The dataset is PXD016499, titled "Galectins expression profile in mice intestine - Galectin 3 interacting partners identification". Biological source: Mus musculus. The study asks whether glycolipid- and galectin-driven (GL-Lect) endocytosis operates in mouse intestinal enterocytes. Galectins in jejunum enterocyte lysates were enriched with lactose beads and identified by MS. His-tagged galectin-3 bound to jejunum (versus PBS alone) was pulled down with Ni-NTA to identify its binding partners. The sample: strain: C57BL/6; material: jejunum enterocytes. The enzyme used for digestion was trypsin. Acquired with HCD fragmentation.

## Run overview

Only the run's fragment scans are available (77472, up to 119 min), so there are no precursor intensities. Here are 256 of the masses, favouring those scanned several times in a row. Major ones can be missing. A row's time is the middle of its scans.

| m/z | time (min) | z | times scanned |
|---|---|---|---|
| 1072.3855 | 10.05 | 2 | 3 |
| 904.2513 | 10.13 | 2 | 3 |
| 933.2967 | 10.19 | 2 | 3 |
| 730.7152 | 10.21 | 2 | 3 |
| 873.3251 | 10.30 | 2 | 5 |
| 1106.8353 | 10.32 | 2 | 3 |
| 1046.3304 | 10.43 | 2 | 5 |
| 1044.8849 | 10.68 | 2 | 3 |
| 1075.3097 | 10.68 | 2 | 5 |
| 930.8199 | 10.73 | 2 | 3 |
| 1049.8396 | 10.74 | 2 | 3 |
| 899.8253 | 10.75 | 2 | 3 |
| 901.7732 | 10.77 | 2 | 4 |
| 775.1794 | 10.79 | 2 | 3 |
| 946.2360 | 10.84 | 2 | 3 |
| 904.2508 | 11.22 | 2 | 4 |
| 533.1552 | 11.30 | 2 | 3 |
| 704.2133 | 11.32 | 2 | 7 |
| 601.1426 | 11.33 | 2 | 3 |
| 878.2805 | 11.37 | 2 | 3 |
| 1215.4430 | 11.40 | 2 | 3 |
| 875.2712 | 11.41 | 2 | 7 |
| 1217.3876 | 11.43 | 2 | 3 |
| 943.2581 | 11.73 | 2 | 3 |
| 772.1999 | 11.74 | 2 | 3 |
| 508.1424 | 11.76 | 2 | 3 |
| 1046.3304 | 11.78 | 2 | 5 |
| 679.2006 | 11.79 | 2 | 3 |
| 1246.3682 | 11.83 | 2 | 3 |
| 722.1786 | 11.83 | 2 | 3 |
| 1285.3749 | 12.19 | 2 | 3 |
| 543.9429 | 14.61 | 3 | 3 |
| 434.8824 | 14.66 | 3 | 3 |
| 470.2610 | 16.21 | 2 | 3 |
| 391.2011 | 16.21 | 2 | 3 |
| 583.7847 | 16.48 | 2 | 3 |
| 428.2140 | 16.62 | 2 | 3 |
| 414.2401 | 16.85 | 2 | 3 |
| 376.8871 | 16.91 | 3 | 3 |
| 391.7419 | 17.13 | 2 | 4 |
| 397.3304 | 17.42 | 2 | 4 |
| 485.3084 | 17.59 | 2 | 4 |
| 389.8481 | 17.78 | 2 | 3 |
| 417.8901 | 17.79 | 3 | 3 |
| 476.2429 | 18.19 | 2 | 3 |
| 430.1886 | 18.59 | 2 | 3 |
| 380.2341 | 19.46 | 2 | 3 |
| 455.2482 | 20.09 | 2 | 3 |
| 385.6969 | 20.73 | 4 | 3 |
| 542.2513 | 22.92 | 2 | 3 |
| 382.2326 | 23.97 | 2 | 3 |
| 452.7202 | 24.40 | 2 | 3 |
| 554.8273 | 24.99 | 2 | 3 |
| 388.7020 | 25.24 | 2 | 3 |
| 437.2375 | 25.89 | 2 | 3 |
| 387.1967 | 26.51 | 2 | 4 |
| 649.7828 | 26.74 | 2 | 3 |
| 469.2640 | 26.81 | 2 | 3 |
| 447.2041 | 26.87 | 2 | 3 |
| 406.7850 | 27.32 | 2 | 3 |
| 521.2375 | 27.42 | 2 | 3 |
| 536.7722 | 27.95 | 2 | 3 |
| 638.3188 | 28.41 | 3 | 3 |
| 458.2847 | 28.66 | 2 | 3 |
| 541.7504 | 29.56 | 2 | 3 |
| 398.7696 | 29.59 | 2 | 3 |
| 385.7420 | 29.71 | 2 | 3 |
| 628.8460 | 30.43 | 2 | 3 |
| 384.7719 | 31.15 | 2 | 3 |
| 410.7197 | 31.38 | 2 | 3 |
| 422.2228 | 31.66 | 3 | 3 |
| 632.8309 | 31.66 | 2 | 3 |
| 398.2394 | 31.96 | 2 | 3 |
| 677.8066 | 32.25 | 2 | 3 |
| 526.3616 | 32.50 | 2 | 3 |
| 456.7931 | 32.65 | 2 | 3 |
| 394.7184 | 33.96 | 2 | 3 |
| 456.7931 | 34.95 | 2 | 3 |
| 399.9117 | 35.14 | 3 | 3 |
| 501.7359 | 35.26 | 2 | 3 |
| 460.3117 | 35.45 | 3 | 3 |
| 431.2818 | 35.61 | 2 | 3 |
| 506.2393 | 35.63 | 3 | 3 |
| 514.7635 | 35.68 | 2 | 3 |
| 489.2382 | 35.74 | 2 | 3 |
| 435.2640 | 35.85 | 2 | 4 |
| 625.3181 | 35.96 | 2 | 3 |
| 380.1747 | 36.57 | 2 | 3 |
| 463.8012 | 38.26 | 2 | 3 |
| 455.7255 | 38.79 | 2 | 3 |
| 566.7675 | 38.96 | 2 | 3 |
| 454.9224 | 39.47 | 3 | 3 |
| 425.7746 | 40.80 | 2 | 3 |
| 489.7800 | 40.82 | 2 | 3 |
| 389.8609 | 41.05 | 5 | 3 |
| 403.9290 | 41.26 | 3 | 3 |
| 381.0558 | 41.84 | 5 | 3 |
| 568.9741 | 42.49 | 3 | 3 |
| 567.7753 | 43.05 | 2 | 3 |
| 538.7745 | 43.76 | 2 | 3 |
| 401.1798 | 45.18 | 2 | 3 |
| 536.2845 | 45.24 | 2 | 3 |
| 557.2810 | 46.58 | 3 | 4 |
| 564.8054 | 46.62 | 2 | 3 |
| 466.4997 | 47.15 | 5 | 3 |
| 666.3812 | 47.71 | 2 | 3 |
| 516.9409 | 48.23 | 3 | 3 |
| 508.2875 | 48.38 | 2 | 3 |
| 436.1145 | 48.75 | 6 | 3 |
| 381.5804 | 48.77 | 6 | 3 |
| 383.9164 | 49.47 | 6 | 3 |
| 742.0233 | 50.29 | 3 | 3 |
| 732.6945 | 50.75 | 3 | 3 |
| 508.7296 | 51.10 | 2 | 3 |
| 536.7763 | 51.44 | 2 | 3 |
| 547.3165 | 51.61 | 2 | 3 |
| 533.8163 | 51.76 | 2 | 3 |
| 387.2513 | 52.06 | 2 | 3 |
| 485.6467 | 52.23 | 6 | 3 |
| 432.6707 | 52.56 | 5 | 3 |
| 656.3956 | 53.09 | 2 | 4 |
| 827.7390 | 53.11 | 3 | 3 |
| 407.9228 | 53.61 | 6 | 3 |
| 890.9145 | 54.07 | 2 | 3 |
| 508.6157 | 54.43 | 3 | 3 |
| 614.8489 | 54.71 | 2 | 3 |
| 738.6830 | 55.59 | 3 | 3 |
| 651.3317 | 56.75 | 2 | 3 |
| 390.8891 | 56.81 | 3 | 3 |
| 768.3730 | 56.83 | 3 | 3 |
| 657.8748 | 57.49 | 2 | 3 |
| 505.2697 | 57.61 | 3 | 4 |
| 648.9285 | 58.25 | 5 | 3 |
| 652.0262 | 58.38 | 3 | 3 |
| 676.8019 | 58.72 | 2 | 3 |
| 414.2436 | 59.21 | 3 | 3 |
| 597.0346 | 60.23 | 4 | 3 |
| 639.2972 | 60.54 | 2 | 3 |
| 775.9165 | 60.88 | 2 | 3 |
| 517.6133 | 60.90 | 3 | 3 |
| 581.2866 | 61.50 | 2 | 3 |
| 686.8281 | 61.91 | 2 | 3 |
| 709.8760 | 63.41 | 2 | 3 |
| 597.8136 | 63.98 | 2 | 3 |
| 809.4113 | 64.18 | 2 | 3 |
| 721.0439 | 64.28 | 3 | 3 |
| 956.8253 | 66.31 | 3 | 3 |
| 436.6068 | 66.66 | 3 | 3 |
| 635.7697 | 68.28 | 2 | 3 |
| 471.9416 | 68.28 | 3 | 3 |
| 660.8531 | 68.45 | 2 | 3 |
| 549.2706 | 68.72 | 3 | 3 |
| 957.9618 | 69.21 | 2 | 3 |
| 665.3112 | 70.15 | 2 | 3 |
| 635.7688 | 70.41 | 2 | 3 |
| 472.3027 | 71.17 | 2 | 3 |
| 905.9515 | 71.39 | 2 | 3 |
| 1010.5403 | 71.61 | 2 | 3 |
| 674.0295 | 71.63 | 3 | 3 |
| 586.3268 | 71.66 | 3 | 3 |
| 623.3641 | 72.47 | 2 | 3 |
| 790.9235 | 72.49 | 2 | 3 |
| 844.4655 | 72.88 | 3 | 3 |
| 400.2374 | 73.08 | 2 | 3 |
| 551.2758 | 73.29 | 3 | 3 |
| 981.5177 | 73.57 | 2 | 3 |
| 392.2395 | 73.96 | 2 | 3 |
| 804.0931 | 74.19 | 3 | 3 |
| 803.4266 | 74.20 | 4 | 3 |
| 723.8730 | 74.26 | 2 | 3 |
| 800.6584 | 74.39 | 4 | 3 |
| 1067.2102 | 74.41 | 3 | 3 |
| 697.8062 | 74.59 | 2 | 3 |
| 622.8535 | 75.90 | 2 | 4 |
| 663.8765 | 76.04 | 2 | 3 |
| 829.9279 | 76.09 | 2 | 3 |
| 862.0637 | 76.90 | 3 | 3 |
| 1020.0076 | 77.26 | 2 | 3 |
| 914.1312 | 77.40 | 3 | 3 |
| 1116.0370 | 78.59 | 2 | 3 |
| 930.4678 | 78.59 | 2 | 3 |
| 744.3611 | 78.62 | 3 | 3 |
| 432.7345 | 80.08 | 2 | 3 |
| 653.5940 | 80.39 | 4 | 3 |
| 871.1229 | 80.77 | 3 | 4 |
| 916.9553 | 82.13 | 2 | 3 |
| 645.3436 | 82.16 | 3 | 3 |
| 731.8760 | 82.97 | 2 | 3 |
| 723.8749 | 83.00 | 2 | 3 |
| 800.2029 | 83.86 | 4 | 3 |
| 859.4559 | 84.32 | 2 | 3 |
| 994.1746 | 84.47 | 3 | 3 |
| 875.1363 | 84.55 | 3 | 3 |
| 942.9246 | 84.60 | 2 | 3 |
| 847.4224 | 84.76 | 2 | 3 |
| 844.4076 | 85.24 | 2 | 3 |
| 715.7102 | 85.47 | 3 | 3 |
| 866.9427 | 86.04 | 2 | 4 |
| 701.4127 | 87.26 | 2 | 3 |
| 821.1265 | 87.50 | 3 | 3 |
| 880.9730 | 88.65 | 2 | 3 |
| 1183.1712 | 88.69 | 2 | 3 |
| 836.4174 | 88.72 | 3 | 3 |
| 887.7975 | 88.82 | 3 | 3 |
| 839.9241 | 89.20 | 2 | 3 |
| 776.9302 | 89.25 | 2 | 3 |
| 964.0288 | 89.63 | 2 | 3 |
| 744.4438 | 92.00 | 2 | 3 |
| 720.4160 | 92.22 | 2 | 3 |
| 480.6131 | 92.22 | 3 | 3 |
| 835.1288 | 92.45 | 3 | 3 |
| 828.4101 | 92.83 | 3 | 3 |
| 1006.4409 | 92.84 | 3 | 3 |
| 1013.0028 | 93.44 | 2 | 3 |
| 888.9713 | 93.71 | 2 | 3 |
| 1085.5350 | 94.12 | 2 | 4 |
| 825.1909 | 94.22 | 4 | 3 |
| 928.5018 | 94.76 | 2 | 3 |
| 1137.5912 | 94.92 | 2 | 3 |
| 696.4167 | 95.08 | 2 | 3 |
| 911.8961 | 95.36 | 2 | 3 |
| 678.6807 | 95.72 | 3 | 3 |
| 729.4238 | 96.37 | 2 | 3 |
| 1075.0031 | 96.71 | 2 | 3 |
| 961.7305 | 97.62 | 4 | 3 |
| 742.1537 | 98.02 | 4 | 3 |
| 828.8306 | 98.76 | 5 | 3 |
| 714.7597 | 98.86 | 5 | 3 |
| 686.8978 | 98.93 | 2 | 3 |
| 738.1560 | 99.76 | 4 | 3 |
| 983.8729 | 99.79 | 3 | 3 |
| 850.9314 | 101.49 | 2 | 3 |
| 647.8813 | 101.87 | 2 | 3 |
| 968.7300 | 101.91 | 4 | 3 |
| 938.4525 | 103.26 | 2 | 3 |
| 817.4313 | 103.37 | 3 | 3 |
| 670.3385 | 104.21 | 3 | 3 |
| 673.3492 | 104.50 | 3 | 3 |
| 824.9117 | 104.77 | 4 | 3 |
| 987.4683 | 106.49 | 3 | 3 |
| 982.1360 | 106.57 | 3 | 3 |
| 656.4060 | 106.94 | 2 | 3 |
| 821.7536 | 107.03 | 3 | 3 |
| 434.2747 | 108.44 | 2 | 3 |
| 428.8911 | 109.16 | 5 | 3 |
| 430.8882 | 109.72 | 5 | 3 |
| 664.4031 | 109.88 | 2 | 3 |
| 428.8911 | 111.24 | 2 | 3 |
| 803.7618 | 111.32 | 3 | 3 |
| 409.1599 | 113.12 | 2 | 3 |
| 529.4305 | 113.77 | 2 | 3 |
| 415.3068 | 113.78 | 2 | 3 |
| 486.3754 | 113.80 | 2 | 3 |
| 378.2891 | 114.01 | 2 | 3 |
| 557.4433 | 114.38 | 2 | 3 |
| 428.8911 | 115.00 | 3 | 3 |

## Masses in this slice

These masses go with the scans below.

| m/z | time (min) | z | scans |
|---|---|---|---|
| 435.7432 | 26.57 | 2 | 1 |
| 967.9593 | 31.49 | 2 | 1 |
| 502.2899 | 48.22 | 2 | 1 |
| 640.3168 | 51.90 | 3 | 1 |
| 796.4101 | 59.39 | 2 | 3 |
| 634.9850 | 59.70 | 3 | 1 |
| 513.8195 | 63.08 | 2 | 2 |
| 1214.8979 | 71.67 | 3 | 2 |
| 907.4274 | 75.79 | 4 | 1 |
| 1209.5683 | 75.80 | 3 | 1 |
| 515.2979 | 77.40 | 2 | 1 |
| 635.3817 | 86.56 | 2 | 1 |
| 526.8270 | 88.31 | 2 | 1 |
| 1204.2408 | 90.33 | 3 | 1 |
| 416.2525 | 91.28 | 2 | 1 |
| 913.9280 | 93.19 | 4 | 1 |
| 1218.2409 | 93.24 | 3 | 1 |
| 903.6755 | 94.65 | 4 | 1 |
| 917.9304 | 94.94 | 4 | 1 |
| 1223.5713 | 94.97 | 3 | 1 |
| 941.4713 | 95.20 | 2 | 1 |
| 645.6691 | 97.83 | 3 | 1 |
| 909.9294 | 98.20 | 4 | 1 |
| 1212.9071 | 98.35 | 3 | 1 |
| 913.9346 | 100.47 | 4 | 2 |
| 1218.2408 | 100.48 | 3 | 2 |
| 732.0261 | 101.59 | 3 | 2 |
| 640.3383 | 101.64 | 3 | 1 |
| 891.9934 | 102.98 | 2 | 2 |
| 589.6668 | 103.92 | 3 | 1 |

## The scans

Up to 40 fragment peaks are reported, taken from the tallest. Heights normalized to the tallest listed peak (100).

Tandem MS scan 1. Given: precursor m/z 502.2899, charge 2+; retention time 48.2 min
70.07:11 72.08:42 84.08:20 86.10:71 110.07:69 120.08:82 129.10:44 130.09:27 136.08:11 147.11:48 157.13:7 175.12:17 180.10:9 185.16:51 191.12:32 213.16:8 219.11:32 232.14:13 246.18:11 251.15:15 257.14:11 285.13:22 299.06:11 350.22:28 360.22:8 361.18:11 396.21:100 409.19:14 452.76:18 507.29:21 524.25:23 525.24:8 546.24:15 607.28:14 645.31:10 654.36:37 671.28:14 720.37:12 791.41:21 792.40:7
Identified fragments: 72.08 is V immonium | 84.08 is K-17 immonium | 86.10 is L/I immonium | 110.07 is H immonium | 120.08 is F immonium | 129.10 is y1-18 | 130.09 is y1-17 | 147.11 is y1 | 185.16 is a2 | 213.16 is b2 | 246.18 is y2 | 251.15 is internal LH | 257.14 is internal HF-28 | 285.13 is internal HF | 350.22 is b3 | 360.22 is y3 | 361.18 is internal FNV | 396.21 is y6(2+) | 409.19 is internal FFN | 452.76 is y7(2+) | 507.29 is y4 | 546.24 is internal HFFN | 654.36 is y5 | 791.41 is y6
Peptide call: VLHFFNVK [secure]

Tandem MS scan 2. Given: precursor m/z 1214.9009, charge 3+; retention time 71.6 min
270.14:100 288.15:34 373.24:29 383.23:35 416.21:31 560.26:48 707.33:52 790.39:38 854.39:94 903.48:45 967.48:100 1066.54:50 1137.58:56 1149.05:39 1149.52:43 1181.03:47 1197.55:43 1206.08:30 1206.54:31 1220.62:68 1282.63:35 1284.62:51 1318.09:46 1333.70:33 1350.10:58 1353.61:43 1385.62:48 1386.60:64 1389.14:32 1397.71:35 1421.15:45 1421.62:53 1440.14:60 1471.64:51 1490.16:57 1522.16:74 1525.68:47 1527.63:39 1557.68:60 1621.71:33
Identified fragments: 270.14 is b3-18 | 288.15 is b3 | 383.23 is b4-18 | 416.21 is internal SSIQ | 560.26 is y4 | 707.33 is y5 | 790.39 is y13-18(2+) | 854.39 is y6 | 903.48 is y7-64 | 967.48 is y7 | 1066.54 is y8 | 1137.58 is y9 | 1181.03 is y20(2+) | 1220.62 is y10-64 | 1282.63 is b14 | 1284.62 is y10 | 1318.09 is y24-64(2+) | 1333.70 is y11-64 | 1350.10 is y24(2+) | 1353.61 is y25-64(2+) | 1385.62 is y25(2+) | 1397.71 is y11 | 1421.15 is y26(2+) | 1471.64 is y27(2+) | 1522.16 is y28(2+) | 1557.68 is y29(2+) | 1621.71 is y30(2+)
Peptide call: ISSIQATTAAGSGHPTSC[+57.0215]C[+57.0215]SAAEIM[+15.9949]AVLFFHTM[+15.9949]R [secure]

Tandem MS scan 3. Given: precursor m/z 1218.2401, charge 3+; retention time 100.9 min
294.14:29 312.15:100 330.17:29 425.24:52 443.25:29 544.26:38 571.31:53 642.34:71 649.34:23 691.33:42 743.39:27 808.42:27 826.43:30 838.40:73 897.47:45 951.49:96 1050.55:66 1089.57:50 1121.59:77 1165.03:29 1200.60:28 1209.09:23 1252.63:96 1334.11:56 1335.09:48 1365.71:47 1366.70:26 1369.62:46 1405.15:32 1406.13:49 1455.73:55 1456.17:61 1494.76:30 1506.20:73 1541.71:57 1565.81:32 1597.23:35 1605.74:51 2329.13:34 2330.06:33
Identified fragments: 312.15 is b3-18 | 330.17 is b3 | 425.24 is b4-18 | 443.25 is b4 | 544.26 is y4 | 571.31 is b5 | 642.34 is b6 | 691.33 is y5 | 743.39 is b7 | 826.43 is b8-18 | 838.40 is y6 | 897.47 is b9-18 | 951.49 is y7 | 1050.55 is y8 | 1121.59 is y9 | 1165.03 is y20(2+) | 1252.63 is y10 | 1334.11 is y24(2+) | 1365.71 is y11 | 1369.62 is y25(2+) | 1405.15 is y26(2+) | 1494.76 is y12 | 1506.20 is y28(2+) | 1541.71 is y29(2+) | 1565.81 is y13 | 1597.23 is y30-17(2+) | 1605.74 is y30(2+)
Peptide call: [+42.0106]-ISSIQATTAAGSGHPTSC[+57.0215]C[+57.0215]SAAEIMAVLFFHTMR [probable]

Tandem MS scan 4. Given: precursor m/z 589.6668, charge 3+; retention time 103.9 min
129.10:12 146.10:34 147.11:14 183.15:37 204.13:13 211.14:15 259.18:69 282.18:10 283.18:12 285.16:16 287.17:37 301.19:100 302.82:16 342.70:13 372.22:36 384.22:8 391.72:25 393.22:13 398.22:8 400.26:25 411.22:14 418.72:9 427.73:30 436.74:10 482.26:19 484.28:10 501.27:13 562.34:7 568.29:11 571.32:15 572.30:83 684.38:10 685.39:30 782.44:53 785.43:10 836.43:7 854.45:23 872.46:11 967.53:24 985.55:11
Identified fragments: 129.10 is y1-18 | 147.11 is y1 | 183.15 is internal LP-28 | 204.13 is y2 | 211.14 is internal LP | 259.18 is a2 | 282.18 is internal PIA | 283.18 is y3-18 | 287.17 is b2 | 301.19 is y3 | 342.70 is b5(2+) | 372.22 is y4 | 384.22 is b6-18(2+) | 391.72 is y8(2+) | 393.22 is b6(2+) | 398.22 is internal LFH | 400.26 is b3 | 411.22 is internal PIAE | 427.73 is b7-18(2+) | 436.74 is b7(2+) | 482.26 is internal PIAEA | 484.28 is b8-18(2+) | 501.27 is y5 | 572.30 is y6 | 684.38 is b5 | 685.39 is y7 | 782.44 is y8 | 785.43 is b6 | 854.45 is b7-18 | 872.46 is b7 | 967.53 is b8-18 | 985.55 is b8
Peptide call: [+26.0157]-LFLFHTSLPIAEAPGK [probable]

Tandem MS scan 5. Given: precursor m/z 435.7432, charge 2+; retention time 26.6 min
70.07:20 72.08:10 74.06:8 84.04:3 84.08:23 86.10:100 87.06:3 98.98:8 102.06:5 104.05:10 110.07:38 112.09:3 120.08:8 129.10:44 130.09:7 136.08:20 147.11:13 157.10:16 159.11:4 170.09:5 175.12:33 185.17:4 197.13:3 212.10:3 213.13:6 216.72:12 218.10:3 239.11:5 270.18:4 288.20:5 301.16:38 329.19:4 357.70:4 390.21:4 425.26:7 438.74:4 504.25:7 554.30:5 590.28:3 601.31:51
Identified fragments: 70.07 is P immonium | 72.08 is V immonium | 84.04 is Q-17 immonium | 86.10 is L/I immonium | 87.06 is N immonium | 112.09 is R-17 immonium | 129.10 is a2 | 157.10 is b2 | 175.12 is y1 | 212.10 is internal PN | 270.18 is b3 | 301.16 is y5(2+) | 357.70 is y6(2+) | 390.21 is y3 | 504.25 is y4 | 601.31 is y5
Peptide call: GVIPNQSR [secure]

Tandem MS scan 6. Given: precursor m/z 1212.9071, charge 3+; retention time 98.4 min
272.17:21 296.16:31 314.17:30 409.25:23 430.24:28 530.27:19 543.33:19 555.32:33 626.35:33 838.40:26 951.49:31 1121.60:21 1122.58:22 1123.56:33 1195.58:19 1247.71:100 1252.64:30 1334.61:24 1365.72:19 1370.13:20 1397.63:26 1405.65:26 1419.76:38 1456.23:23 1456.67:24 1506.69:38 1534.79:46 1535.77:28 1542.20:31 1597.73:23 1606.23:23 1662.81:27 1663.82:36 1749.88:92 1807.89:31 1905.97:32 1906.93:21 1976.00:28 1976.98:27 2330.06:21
Identified fragments: 296.16 is b3-18 | 314.17 is b3 | 409.25 is b4-18 | 555.32 is b5 | 626.35 is b6 | 838.40 is y6 | 951.49 is y7 | 1121.60 is y9 | 1252.64 is y10 | 1334.61 is b27-18(2+) | 1365.72 is y11
Peptide call: [+26.0157]-ISSIQATTAAGSGHPTSC[+57.0215]C[+57.0215]SAAEIMAVLFFHTMR [uncertain]

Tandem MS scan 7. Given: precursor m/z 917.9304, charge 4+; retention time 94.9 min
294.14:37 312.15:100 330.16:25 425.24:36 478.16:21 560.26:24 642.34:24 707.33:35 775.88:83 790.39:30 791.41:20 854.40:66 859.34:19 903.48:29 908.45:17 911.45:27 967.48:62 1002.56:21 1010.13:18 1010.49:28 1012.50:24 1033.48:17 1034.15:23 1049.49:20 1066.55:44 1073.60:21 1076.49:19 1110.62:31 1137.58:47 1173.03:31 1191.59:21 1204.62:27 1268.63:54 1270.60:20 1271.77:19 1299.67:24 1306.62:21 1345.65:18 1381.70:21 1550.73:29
Identified fragments: 312.15 is b3-18 | 330.16 is b3 | 425.24 is b4-18 | 560.26 is y4 | 642.34 is b6 | 707.33 is y5 | 790.39 is y6-64 | 854.40 is y6 | 903.48 is y7-64 | 967.48 is y7 | 1033.48 is y29(3+) | 1066.55 is y8 | 1137.58 is y9 | 1173.03 is y20(2+) | 1268.63 is y10 | 1381.70 is y11
Peptide call: [+42.0106]-ISSIQATTAAGSGHPTSC[+57.0215]C[+57.0215]SAAEIMAVLFFHTM[+15.9949]R [outside chance] or [+42.0106]-ISSIQATTAAGSGHPTSC[+57.0215]C[+57.0215]SAAEIMAVLFFH[+15.9949]TMR [outside chance]
Localization is not certain.

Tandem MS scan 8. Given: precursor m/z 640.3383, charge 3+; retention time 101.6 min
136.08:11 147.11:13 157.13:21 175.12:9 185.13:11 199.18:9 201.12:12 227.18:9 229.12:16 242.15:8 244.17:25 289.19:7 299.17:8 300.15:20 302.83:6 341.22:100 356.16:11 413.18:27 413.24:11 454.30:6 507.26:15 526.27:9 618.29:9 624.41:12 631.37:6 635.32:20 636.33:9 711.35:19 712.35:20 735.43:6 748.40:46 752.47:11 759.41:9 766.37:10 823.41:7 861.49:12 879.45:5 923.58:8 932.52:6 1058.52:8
Identified fragments: 147.11 is y1 | 157.13 is a2 | 185.13 is b2 | 201.12 is y2-17 | 289.19 is y3 | 299.17 is internal NAI | 300.15 is b3 | 413.24 is b4 | 507.26 is y5 | 618.29 is y6-17 | 635.32 is y6 | 748.40 is y7 | 861.49 is y8 | 932.52 is y9 | 1058.52 is b10
Peptide call: ALDLLMESNAIIQSMAAK [secure]

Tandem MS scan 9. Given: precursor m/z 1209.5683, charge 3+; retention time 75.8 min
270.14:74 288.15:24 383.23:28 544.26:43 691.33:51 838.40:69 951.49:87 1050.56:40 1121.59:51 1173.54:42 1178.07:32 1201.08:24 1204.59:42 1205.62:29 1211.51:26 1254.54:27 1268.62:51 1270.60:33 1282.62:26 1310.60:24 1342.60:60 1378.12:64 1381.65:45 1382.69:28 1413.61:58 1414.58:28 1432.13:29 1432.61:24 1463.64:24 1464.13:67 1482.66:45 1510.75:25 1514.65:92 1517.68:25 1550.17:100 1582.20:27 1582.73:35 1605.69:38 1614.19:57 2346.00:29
Compared with scan 2, this peptide measures about 16.00 Da lighter. Shared peaks include scan 2's b3. Moved by the same mass: that scan's y4 to 544.26, y5 to 691.33, y6 to 838.40, y7 to 951.49, y8 to 1050.56.
Identified fragments: 270.14 is b3-18 | 288.15 is b3 | 383.23 is b4-18 | 544.26 is y4 | 691.33 is y5 | 838.40 is y6 | 951.49 is y7 | 1050.56 is y8 | 1121.59 is y9 | 1268.62 is y10 | 1463.64 is y27(2+) | 1510.75 is y12
Peptide call: ISSIQATTAAGSGHPTSC[+57.0215]C[+57.0215]SAAEIM[+15.9949]AVLFFHTMR [probable]

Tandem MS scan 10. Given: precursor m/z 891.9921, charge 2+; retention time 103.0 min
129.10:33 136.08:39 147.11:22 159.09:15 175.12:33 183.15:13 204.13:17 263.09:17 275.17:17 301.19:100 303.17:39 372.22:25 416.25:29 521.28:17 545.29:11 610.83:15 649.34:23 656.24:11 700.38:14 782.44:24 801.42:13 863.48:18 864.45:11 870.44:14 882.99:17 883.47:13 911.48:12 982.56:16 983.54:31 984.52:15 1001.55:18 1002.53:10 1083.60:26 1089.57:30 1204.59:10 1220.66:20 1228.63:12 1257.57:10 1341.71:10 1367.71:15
Against scan 4, this peptide measures about 15.99 Da heavier. Recurring here: that scan's y1, y2, y3, y4 and y8. Shifted by that mass: scan 4's b2 to 303.17, b3 to 416.25, b5 to 700.38, b6 to 801.42, b8 to 1001.55.
Identified fragments: 129.10 is y1-18 | 147.11 is y1 | 204.13 is y2 | 275.17 is a2 | 301.19 is y3 | 303.17 is b2 | 372.22 is y4 | 416.25 is b3 | 545.29 is internal FLFH | 610.83 is y12(2+) | 700.38 is b5 | 782.44 is y8 | 801.42 is b6 | 870.44 is b7-18 | 882.99 is prec-18(2+) | 883.47 is prec-17(2+) | 982.56 is y10 | 983.54 is b8-18 | 1001.55 is b8 | 1083.60 is y11 | 1220.66 is y12
Peptide call: [+42.0106]-LFLFHTSLPIAEAPGK [probable]

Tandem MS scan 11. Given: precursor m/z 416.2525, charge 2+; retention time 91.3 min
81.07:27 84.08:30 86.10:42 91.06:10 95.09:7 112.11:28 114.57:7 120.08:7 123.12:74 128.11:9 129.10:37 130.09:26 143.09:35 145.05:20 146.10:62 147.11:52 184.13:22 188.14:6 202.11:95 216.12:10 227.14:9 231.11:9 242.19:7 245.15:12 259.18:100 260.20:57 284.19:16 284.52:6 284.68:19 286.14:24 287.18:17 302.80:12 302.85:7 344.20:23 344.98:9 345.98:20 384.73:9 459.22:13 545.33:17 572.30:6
Identified fragments: 84.08 is K-17 immonium | 86.10 is L/I immonium | 112.11 is a1 | 120.08 is F immonium | 129.10 is y1-18 | 130.09 is y1-17 | 147.11 is y1 | 242.19 is y2-18 | 259.18 is a2 | 260.20 is y2 | 286.14 is internal GLD | 287.18 is b2 | 344.20 is b3 | 545.33 is y5 | 572.30 is b5
Peptide call: [+26.0157]-LFGLDIK [probable]

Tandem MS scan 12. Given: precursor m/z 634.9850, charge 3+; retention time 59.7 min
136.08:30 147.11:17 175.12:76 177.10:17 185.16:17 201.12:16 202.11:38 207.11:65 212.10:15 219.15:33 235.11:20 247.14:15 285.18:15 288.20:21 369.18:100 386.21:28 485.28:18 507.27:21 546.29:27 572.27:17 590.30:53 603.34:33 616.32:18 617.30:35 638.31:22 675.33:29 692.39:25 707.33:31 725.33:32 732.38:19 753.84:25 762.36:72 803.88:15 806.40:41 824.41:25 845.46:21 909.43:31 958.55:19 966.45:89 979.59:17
Identified fragments: 175.12 is y1 | 207.11 is internal FS-28 | 235.11 is internal FS | 288.20 is y2 | 507.27 is b5 | 546.29 is y4 | 638.31 is b6 | 675.33 is y5 | 707.33 is b7-18 | 725.33 is b7 | 762.36 is y6 | 806.40 is b8-18 | 824.41 is b8 | 909.43 is y7 | 966.45 is y8
Peptide call: AVQHAMSVIGFSEEEIR [secure]

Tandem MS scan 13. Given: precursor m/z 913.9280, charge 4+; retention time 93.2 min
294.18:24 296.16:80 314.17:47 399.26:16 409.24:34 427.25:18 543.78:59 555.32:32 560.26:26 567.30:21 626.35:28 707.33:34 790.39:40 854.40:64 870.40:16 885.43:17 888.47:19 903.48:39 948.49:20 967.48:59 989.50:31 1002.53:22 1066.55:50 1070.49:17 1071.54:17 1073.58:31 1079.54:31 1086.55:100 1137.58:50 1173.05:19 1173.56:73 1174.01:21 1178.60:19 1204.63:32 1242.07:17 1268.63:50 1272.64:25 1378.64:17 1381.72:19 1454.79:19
Identified fragments: 296.16 is b3-18 | 314.17 is b3 | 399.26 is a4 | 409.24 is b4-18 | 427.25 is b4 | 555.32 is b5 | 560.26 is y4 | 626.35 is b6 | 707.33 is y5 | 854.40 is y6 | 903.48 is y7-64 | 967.48 is y7 | 1066.55 is y8 | 1137.58 is y9 | 1204.63 is y10-64 | 1268.63 is y10 | 1381.72 is y11
Peptide call: [+26.0157]-ISSIQATTAAGSGHPTSC[+57.0215]C[+57.0215]SAAEIMAVLFFHTM[+15.9949]R [outside chance] or [+26.0157]-ISSIQATTAAGSGHPTSC[+57.0215]C[+57.0215]SAAEIMAVLFFH[+15.9949]TMR [outside chance]
Localization is not certain.

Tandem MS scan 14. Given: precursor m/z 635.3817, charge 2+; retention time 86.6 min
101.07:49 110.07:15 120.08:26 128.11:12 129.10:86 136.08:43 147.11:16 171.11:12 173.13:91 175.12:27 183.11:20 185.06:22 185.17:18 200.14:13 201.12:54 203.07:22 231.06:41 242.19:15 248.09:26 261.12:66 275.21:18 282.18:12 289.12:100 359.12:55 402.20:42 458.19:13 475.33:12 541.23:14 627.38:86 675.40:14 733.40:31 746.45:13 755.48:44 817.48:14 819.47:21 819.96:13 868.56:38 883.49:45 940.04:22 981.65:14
Identified fragments: 120.08 is F immonium | 175.12 is y1 | 261.12 is a2 | 289.12 is b2 | 402.20 is b3 | 627.38 is y5 | 755.48 is y6 | 868.56 is y7 | 981.65 is y8
Peptide call: [+26.0157]-DFLLKPELLR [favoured]

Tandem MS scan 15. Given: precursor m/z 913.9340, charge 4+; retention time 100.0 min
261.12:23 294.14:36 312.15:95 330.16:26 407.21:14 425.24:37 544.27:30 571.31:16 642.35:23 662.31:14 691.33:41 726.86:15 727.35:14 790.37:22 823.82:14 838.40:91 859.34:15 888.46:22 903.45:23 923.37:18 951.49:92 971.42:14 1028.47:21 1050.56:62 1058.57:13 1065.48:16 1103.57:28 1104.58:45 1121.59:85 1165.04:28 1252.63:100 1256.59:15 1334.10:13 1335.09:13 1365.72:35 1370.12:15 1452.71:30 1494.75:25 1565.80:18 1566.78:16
Identified fragments: 312.15 is b3-18 | 330.16 is b3 | 407.21 is y3 | 425.24 is b4-18 | 544.27 is y4 | 571.31 is b5 | 642.35 is b6 | 691.33 is y5 | 838.40 is y6 | 951.49 is y7 | 1050.56 is y8 | 1103.57 is y9-18 | 1121.59 is y9 | 1165.04 is y20(2+) | 1252.63 is y10 | 1334.10 is y24(2+) | 1365.72 is y11 | 1494.75 is y12 | 1565.80 is y13
Peptide call: [+42.0106]-ISSIQATTAAGSGHPTSC[+57.0215]C[+57.0215]SAAEIMAVLFFHTMR [uncertain]

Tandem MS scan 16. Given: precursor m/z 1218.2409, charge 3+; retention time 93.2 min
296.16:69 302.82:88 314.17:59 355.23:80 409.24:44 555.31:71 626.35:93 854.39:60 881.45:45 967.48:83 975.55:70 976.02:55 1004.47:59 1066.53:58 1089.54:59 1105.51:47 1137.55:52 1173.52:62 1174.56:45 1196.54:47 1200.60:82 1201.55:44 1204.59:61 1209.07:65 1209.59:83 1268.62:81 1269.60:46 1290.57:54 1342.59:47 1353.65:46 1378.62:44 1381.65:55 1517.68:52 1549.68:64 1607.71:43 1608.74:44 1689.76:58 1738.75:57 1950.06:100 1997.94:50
Identified fragments: 296.16 is b3-18 | 314.17 is b3 | 409.24 is b4-18 | 555.31 is b5 | 626.35 is b6 | 854.39 is y6 | 967.48 is y7 | 1066.53 is y8 | 1268.62 is y10 | 1549.68 is y29(2+)
Peptide call: [+26.0157]-ISSIQATTAAGSGHPTSC[+57.0215]C[+57.0215]SAAEIMAVLFFHTM[+15.9949]R [outside chance] or [+26.0157]-ISSIQATTAAGSGHPTSC[+57.0215]C[+57.0215]SAAEIMAVLFFH[+15.9949]TMR [outside chance]
Localization is not certain.

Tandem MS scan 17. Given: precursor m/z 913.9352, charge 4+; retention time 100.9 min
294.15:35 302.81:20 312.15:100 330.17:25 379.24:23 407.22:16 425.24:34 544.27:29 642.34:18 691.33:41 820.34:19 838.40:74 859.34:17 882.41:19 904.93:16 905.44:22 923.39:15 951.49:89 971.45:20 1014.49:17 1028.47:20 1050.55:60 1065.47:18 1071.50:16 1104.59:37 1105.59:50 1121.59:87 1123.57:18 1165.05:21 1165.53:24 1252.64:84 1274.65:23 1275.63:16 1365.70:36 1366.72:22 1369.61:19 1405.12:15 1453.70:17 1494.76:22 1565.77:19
Identified fragments: 312.15 is b3-18 | 330.17 is b3 | 425.24 is b4-18 | 544.27 is y4 | 642.34 is b6 | 691.33 is y5 | 838.40 is y6 | 951.49 is y7 | 1050.55 is y8 | 1121.59 is y9 | 1165.05 is y20(2+) | 1252.64 is y10 | 1365.70 is y11 | 1369.61 is y25(2+) | 1405.12 is y26(2+) | 1494.76 is y12 | 1565.77 is y13
Peptide call: [+42.0106]-ISSIQATTAAGSGHPTSC[+57.0215]C[+57.0215]SAAEIMAVLFFHTMR [uncertain]

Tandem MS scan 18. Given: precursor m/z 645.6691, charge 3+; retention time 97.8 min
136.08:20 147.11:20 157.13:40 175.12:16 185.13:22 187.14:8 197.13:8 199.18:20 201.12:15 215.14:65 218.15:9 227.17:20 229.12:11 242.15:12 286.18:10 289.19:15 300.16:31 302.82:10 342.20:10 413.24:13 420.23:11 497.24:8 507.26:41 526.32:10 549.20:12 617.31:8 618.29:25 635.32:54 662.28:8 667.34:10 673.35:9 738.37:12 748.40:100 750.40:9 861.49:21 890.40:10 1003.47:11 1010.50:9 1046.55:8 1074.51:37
Compared with scan 8, the neutral mass is about 15.99 Da heavier. Shared peaks include that scan's b3, b4, y1, y3, y5, y6, y7 and y8. Shifted by that mass: that scan's b10 to 1074.51.
Identified fragments: 147.11 is y1 | 157.13 is a2 | 185.13 is b2 | 199.18 is internal LL-28 | 201.12 is y2-17 | 218.15 is y2 | 227.17 is internal LL | 229.12 is internal LD | 242.15 is internal IQ | 289.19 is y3 | 300.16 is b3 | 342.20 is internal LDL | 413.24 is b4 | 420.23 is y4 | 507.26 is y5 | 526.32 is b5 | 617.31 is y6-18 | 618.29 is y6-17 | 635.32 is y6 | 673.35 is b6 | 748.40 is y7 | 861.49 is y8 | 1003.47 is b9 | 1074.51 is b10
Peptide call: ALDLLM[+15.9949]ESNAIIQSMAAK [secure]

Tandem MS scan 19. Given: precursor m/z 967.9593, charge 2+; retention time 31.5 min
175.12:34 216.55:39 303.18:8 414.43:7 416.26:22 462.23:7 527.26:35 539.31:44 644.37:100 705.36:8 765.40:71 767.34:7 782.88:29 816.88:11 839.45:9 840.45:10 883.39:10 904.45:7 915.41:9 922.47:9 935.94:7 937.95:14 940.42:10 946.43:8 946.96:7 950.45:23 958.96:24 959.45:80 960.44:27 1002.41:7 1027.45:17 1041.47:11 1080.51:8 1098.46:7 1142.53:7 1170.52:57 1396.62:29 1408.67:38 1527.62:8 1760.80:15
Identified fragments: 175.12 is y1 | 303.18 is y2 | 527.26 is b4 | 539.31 is y4 | 765.40 is y6 | 767.34 is b13(2+) | 782.88 is y13(2+) | 816.88 is b14(2+) | 958.96 is prec-18(2+) | 959.45 is prec-17(2+) | 1041.47 is b9 | 1142.53 is a10 | 1170.52 is b10 | 1396.62 is b12 | 1408.67 is y12 | 1760.80 is b15
Peptide call: [+42.0106]-AQERPSC[+57.0215]AVEPEHVQR [secure]

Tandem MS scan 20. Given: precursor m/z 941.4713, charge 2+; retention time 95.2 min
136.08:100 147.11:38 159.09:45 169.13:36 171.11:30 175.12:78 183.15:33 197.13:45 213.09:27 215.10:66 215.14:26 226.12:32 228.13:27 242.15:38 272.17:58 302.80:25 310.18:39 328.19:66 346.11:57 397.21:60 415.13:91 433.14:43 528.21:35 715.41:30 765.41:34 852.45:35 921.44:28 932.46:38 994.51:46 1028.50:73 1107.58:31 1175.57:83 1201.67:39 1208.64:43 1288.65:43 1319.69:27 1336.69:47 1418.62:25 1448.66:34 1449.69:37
Identified fragments: 147.11 is y1 | 346.11 is b3 | 415.13 is b4-18 | 433.14 is b4 | 528.21 is b5-18 | 765.41 is y7 | 932.46 is prec-18(2+) | 994.51 is y9 | 1107.58 is y10 | 1208.64 is y11 | 1319.69 is y12-17 | 1336.69 is y12
Peptide call: [+26.0157]-DGM[+15.9949]SLQTLTQGLETFAK [uncertain]

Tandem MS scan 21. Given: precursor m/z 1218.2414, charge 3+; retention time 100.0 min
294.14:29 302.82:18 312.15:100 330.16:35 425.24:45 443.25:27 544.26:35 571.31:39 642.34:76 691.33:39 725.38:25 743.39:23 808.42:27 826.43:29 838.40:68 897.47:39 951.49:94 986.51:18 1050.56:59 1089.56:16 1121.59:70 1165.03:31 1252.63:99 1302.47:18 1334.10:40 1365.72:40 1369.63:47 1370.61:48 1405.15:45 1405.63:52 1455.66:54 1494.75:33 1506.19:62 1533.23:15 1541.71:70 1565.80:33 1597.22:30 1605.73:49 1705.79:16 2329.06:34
Same precursor as scan 3. Shared peaks include scan 3's y12, y13, y20(2+), y24(2+), y25(2+), y28(2+), y29(2+) and y30(2+).
Identified fragments: 312.15 is b3-18 | 330.16 is b3 | 425.24 is b4-18 | 443.25 is b4 | 544.26 is y4 | 571.31 is b5 | 642.34 is b6 | 691.33 is y5 | 725.38 is b7-18 | 743.39 is b7 | 826.43 is b8-18 | 838.40 is y6 | 897.47 is b9-18 | 951.49 is y7 | 986.51 is b10 | 1050.56 is y8 | 1121.59 is y9 | 1165.03 is y20(2+) | 1252.63 is y10 | 1334.10 is y24(2+) | 1365.72 is y11 | 1369.63 is y25(2+) | 1455.66 is y27(2+) | 1494.75 is y12 | 1506.19 is y28(2+) | 1541.71 is y29(2+) | 1565.80 is y13 | 1597.22 is y30-17(2+) | 1605.73 is y30(2+) | 1705.79 is y32(2+) | 2329.06 is y20
Peptide call: [+42.0106]-ISSIQATTAAGSGHPTSC[+57.0215]C[+57.0215]SAAEIMAVLFFHTMR [probable]

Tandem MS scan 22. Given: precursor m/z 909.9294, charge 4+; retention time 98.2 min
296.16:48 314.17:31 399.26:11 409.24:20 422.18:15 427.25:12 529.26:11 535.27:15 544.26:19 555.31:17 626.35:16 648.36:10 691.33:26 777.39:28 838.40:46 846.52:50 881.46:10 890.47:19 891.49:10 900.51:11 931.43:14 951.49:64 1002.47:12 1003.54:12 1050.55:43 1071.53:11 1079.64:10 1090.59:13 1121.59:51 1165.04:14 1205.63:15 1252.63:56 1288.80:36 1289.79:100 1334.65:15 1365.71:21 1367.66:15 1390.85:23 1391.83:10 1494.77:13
Identified fragments: 296.16 is b3-18 | 314.17 is b3 | 399.26 is a4 | 409.24 is b4-18 | 427.25 is b4 | 544.26 is y4 | 555.31 is b5 | 626.35 is b6 | 691.33 is y5 | 838.40 is y6 | 881.46 is b9-18 | 951.49 is y7 | 1050.55 is y8 | 1121.59 is y9 | 1165.04 is y20(2+) | 1252.63 is y10 | 1365.71 is y11 | 1494.77 is y12
Peptide call: [+26.0157]-ISSIQATTAAGSGHPTSC[+57.0215]C[+57.0215]SAAEIMAVLFFHTMR [uncertain]

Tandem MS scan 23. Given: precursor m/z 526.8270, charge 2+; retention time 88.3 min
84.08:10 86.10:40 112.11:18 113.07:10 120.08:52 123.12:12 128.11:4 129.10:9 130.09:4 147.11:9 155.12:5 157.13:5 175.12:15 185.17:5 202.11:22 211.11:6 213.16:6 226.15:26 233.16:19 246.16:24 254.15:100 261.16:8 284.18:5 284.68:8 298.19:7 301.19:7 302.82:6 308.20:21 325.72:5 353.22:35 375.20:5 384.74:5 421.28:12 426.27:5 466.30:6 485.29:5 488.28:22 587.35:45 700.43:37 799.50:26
Identified fragments: 86.10 is L/I immonium | 112.11 is a1 | 175.12 is y1 | 185.17 is internal VL-28 | 213.16 is internal VL | 226.15 is a2 | 246.16 is y2 | 254.15 is b2 | 353.22 is b3 | 375.20 is y3 | 426.27 is internal NVLV | 466.30 is b4 | 488.28 is y4 | 587.35 is y5 | 700.43 is y6 | 799.50 is y7
Peptide call: [+26.0157]-INVLVLEAR [probable]

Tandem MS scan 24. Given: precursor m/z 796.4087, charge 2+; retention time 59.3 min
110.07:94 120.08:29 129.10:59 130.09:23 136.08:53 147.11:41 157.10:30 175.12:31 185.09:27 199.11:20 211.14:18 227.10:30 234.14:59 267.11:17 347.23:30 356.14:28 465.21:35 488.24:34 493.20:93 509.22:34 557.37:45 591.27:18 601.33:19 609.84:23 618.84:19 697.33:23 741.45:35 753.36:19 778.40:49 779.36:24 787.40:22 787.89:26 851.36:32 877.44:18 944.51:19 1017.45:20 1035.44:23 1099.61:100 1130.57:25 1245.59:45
Identified fragments: none
Peptide call: no confident match

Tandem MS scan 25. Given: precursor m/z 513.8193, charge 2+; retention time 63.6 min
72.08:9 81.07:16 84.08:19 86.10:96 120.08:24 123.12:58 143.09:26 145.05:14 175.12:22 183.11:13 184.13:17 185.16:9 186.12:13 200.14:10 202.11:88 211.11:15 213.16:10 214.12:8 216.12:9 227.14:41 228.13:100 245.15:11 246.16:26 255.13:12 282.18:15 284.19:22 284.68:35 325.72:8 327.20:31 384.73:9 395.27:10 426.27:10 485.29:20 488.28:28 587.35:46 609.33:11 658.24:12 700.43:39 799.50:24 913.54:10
Against scan 23, this peptide measures about 26.02 Da lighter. Shared peaks include scan 23's y1, y2, y4, y5, y6 and y7. Moved by the same mass: that scan's b2 to 228.13, b3 to 327.20.
Identified fragments: 72.08 is V immonium | 86.10 is L/I immonium | 175.12 is y1 | 185.16 is internal VL-28 | 186.12 is internal NV-28 | 200.14 is a2 | 211.11 is b2-17 | 213.16 is internal VL | 214.12 is internal NV | 228.13 is b2 | 246.16 is y2 | 327.20 is b3 | 426.27 is internal NVLV | 488.28 is y4 | 587.35 is y5 | 700.43 is y6 | 799.50 is y7 | 913.54 is y8
Peptide call: INVLVLEAR [secure]

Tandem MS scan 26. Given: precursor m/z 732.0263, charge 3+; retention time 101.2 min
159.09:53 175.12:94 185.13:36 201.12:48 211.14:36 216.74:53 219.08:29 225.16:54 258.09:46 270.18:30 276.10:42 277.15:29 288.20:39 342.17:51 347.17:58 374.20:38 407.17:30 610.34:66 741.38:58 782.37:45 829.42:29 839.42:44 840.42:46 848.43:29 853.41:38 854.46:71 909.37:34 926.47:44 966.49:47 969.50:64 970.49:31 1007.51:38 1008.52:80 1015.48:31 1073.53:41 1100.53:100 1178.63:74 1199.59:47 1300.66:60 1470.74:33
Identified fragments: 159.09 is W immonium | 175.12 is y1 | 219.08 is b2 | 258.09 is b3-18 | 276.10 is b3 | 407.17 is internal YWG | 610.34 is y5 | 741.38 is y6 | 854.46 is y7 | 969.50 is y8 | 1100.53 is y9 | 1199.59 is y10 | 1300.66 is y11 | 1470.74 is y13
Peptide call: MSGVYWGLTVMDLMGQLHR [secure]

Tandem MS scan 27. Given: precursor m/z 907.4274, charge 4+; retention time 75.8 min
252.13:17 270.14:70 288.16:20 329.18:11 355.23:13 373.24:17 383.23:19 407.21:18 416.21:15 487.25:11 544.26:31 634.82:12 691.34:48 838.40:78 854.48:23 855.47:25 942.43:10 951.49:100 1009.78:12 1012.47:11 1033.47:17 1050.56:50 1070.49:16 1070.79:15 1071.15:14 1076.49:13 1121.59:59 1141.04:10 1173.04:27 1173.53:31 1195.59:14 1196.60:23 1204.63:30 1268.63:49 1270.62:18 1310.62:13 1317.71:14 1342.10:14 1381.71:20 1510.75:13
The same neutral mass as scan 9, in a different charge state and at about the same time. Shared peaks include that scan's y4, y5, y6, y7, y8, y9, y10 and y12.
Identified fragments: 270.14 is b3-18 | 288.16 is b3 | 329.18 is internal SIQ | 383.23 is b4-18 | 407.21 is y3 | 416.21 is internal SSIQ | 544.26 is y4 | 634.82 is y10(2+) | 691.34 is y5 | 838.40 is y6 | 942.43 is y26(3+) | 951.49 is y7 | 1009.78 is y28(3+) | 1033.47 is y29(3+) | 1050.56 is y8 | 1121.59 is y9 | 1204.63 is y10-64 | 1268.63 is y10 | 1317.71 is y11-64 | 1342.10 is y24(2+) | 1381.71 is y11 | 1510.75 is y12
Peptide call: ISSIQATTAAGSGHPTSC[+57.0215]C[+57.0215]SAAEIM[+15.9949]AVLFFHTMR [probable]

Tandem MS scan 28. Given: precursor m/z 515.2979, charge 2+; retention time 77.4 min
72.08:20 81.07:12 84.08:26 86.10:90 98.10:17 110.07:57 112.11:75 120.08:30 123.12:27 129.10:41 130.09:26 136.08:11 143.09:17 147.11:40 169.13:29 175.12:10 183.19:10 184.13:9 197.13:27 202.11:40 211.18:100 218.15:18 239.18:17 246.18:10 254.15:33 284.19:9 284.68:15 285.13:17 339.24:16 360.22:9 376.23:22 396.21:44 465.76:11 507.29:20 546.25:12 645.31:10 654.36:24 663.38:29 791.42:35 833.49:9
Against scan 1, the neutral mass is about 26.02 Da heavier. Recurring here: scan 1's y1, y2, y3, y4, y5, y6 and y6(2+). Shifted by that mass: scan 1's b2 to 239.18, b3 to 376.23.
Identified fragments: 72.08 is V immonium | 84.08 is K-17 immonium | 86.10 is L/I immonium | 98.10 is a1 | 110.07 is H immonium | 120.08 is F immonium | 129.10 is y1-18 | 130.09 is y1-17 | 147.11 is y1 | 211.18 is a2 | 239.18 is b2 | 246.18 is y2 | 254.15 is y4(2+) | 285.13 is internal HF | 360.22 is y3 | 376.23 is b3 | 396.21 is y6(2+) | 507.29 is y4 | 546.25 is internal HFFN | 654.36 is y5 | 791.42 is y6
Peptide call: [+26.0157]-VLHFFNVK [favoured]

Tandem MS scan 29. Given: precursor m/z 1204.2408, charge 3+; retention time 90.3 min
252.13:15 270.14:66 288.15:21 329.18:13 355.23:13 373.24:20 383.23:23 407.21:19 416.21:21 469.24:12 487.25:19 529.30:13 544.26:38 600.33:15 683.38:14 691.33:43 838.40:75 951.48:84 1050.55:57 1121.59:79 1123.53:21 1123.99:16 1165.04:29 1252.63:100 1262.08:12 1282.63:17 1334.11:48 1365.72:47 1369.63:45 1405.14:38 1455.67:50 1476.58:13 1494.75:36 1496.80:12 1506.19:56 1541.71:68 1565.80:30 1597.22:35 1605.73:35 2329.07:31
Against scan 27, the neutral mass is about 15.98 Da lighter. Recurring here: that scan's b3, y3, y4, y5, y6, y7, y8 and y9. Moved by the same mass, divided by the ion's charge: scan 27's y10 to 1252.63, y11 to 1365.72, y12 to 1494.75, y24(2+) to 1334.11.
Identified fragments: 270.14 is b3-18 | 288.15 is b3 | 329.18 is internal SIQ | 383.23 is b4-18 | 407.21 is y3 | 416.21 is internal SSIQ | 529.30 is b5 | 544.26 is y4 | 600.33 is b6 | 683.38 is b7-18 | 691.33 is y5 | 838.40 is y6 | 951.48 is y7 | 1050.55 is y8 | 1121.59 is y9 | 1165.04 is y20(2+) | 1252.63 is y10 | 1262.08 is y22(2+) | 1282.63 is b14 | 1334.11 is y24(2+) | 1365.72 is y11 | 1369.63 is y25(2+) | 1405.14 is y26(2+) | 1455.67 is y27(2+) | 1494.75 is y12 | 1506.19 is y28(2+) | 1541.71 is y29(2+) | 1565.80 is y13 | 1597.22 is y30-17(2+) | 1605.73 is y30(2+) | 2329.07 is y20
Peptide call: ISSIQATTAAGSGHPTSC[+57.0215]C[+57.0215]SAAEIMAVLFFHTMR [secure]

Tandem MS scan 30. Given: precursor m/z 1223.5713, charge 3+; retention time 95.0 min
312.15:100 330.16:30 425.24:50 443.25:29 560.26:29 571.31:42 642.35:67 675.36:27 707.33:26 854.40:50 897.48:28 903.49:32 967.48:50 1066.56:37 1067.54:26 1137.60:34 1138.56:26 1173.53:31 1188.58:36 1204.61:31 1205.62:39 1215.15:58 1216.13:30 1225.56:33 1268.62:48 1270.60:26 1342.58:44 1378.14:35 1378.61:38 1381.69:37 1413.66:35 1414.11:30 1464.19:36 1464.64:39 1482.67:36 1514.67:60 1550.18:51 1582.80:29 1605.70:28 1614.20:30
Identified fragments: 312.15 is b3-18 | 330.16 is b3 | 425.24 is b4-18 | 443.25 is b4 | 560.26 is y4 | 571.31 is b5 | 642.35 is b6 | 707.33 is y5 | 854.40 is y6 | 897.48 is b9-18 | 967.48 is y7 | 1066.56 is y8 | 1137.60 is y9 | 1268.62 is y10 | 1342.58 is b27-18(2+) | 1381.69 is y11
Peptide call: [+42.0106]-ISSIQATTAAGSGHPTSC[+57.0215]C[+57.0215]SAAEIMAVLFFHTM[+15.9949]R [outside chance] or [+42.0106]-ISSIQATTAAGSGHPTSC[+57.0215]C[+57.0215]SAAEIMAVLFFH[+15.9949]TMR [outside chance]
Localization is not certain.

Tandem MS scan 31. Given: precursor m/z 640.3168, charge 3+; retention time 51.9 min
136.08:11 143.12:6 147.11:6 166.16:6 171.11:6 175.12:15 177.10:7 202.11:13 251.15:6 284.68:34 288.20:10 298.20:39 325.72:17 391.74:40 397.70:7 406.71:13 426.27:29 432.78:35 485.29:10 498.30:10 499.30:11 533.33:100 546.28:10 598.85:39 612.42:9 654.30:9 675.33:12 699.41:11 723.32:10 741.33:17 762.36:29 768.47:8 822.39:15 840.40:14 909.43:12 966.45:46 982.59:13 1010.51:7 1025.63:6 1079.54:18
Compared with scan 12, the neutral mass is about 16.00 Da heavier. Shared peaks include that scan's y1, y2, y5, y6, y7 and y8. Shifted by that mass: scan 12's b6 to 654.30, b7 to 741.33, b8 to 840.40.
Identified fragments: 143.12 is a2 | 171.11 is b2 | 175.12 is y1 | 288.20 is y2 | 654.30 is b6 | 675.33 is y5 | 723.32 is b7-18 | 741.33 is b7 | 762.36 is y6 | 822.39 is b8-18 | 840.40 is b8 | 909.43 is y7 | 966.45 is y8 | 1010.51 is b10 | 1079.54 is y9
Peptide call: AVQHAM[+15.9949]SVIGFSEEEIR [secure]

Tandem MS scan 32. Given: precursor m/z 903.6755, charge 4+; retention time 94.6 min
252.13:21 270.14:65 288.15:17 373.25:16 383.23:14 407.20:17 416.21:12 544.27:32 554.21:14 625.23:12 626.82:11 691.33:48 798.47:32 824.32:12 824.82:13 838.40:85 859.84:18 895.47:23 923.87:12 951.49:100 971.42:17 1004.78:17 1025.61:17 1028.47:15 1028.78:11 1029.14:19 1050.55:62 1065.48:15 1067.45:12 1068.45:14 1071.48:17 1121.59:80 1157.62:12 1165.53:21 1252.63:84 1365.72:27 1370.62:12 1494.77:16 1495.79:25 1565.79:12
Identified fragments: 270.14 is b3-18 | 288.15 is b3 | 383.23 is b4-18 | 407.20 is y3 | 544.27 is y4 | 626.82 is y10(2+) | 691.33 is y5 | 838.40 is y6 | 951.49 is y7 | 1050.55 is y8 | 1121.59 is y9 | 1252.63 is y10 | 1365.72 is y11 | 1565.79 is y13
Peptide call: ISSIQ[+0.9840]ATTAAGSGHPTSC[+57.0215]C[+57.0215]SAAEIMAVLFFHTMR [uncertain] or ISSIQATTAAGSGHPTSC[+57.0215]C[+57.0215]SAAEIMAVLFFHTMR selected as M+1 [outside chance]
A deamidated peptide is hard to tell from a heavier isotope of the unmodified one.

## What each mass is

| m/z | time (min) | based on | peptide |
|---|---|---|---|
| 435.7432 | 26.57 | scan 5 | GVIPNQSR |
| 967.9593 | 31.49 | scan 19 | [+42.0106]-AQERPSC[+57.0215]AVEPEHVQR |
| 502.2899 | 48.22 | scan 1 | VLHFFNVK |
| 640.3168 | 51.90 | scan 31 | AVQHAM[+15.9949]SVIGFSEEEIR |
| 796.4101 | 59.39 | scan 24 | not assigned |
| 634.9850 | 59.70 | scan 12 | AVQHAMSVIGFSEEEIR |
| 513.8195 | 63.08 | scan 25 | INVLVLEAR |
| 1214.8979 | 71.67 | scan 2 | ISSIQATTAAGSGHPTSC[+57.0215]C[+57.0215]SAAEIM[+15.9949]AVLFFHTM[+15.9949]R |
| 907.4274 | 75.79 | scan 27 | ISSIQATTAAGSGHPTSC[+57.0215]C[+57.0215]SAAEIM[+15.9949]AVLFFHTMR |
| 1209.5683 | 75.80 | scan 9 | ISSIQATTAAGSGHPTSC[+57.0215]C[+57.0215]SAAEIM[+15.9949]AVLFFHTMR |
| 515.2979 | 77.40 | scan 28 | [+26.0157]-VLHFFNVK (uncertain) |
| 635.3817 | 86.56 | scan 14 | [+26.0157]-DFLLKPELLR (uncertain) |
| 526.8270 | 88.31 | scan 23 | [+26.0157]-INVLVLEAR |
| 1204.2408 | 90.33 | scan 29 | ISSIQATTAAGSGHPTSC[+57.0215]C[+57.0215]SAAEIMAVLFFHTMR |
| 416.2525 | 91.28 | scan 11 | [+26.0157]-LFGLDIK |
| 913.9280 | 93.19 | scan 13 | [+26.0157]-ISSIQATTAAGSGHPTSC[+57.0215]C[+57.0215]SAAEIMAVLFFHTM[+15.9949]R (only a guess) |
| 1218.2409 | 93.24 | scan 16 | [+26.0157]-ISSIQATTAAGSGHPTSC[+57.0215]C[+57.0215]SAAEIMAVLFFHTM[+15.9949]R (only a guess) |
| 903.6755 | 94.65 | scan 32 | ISSIQ[+0.9840]ATTAAGSGHPTSC[+57.0215]C[+57.0215]SAAEIMAVLFFHTMR (only a guess) |
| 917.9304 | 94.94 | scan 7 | [+42.0106]-ISSIQATTAAGSGHPTSC[+57.0215]C[+57.0215]SAAEIMAVLFFHTM[+15.9949]R (only a guess) |
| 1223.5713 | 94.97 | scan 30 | [+42.0106]-ISSIQATTAAGSGHPTSC[+57.0215]C[+57.0215]SAAEIMAVLFFHTM[+15.9949]R (only a guess) |
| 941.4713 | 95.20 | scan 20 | [+26.0157]-DGM[+15.9949]SLQTLTQGLETFAK (only a guess) |
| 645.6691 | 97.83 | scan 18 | ALDLLM[+15.9949]ESNAIIQSMAAK |
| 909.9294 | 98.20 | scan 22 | [+26.0157]-ISSIQATTAAGSGHPTSC[+57.0215]C[+57.0215]SAAEIMAVLFFHTMR (only a guess) |
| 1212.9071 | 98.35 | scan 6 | [+26.0157]-ISSIQATTAAGSGHPTSC[+57.0215]C[+57.0215]SAAEIMAVLFFHTMR (only a guess) |
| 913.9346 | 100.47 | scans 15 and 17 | [+42.0106]-ISSIQATTAAGSGHPTSC[+57.0215]C[+57.0215]SAAEIMAVLFFHTMR (only a guess) |
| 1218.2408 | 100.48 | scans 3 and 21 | [+42.0106]-ISSIQATTAAGSGHPTSC[+57.0215]C[+57.0215]SAAEIMAVLFFHTMR |
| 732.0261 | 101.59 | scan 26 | MSGVYWGLTVMDLMGQLHR |
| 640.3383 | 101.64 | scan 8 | ALDLLMESNAIIQSMAAK |
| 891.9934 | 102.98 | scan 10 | [+42.0106]-LFLFHTSLPIAEAPGK |
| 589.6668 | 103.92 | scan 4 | [+26.0157]-LFLFHTSLPIAEAPGK |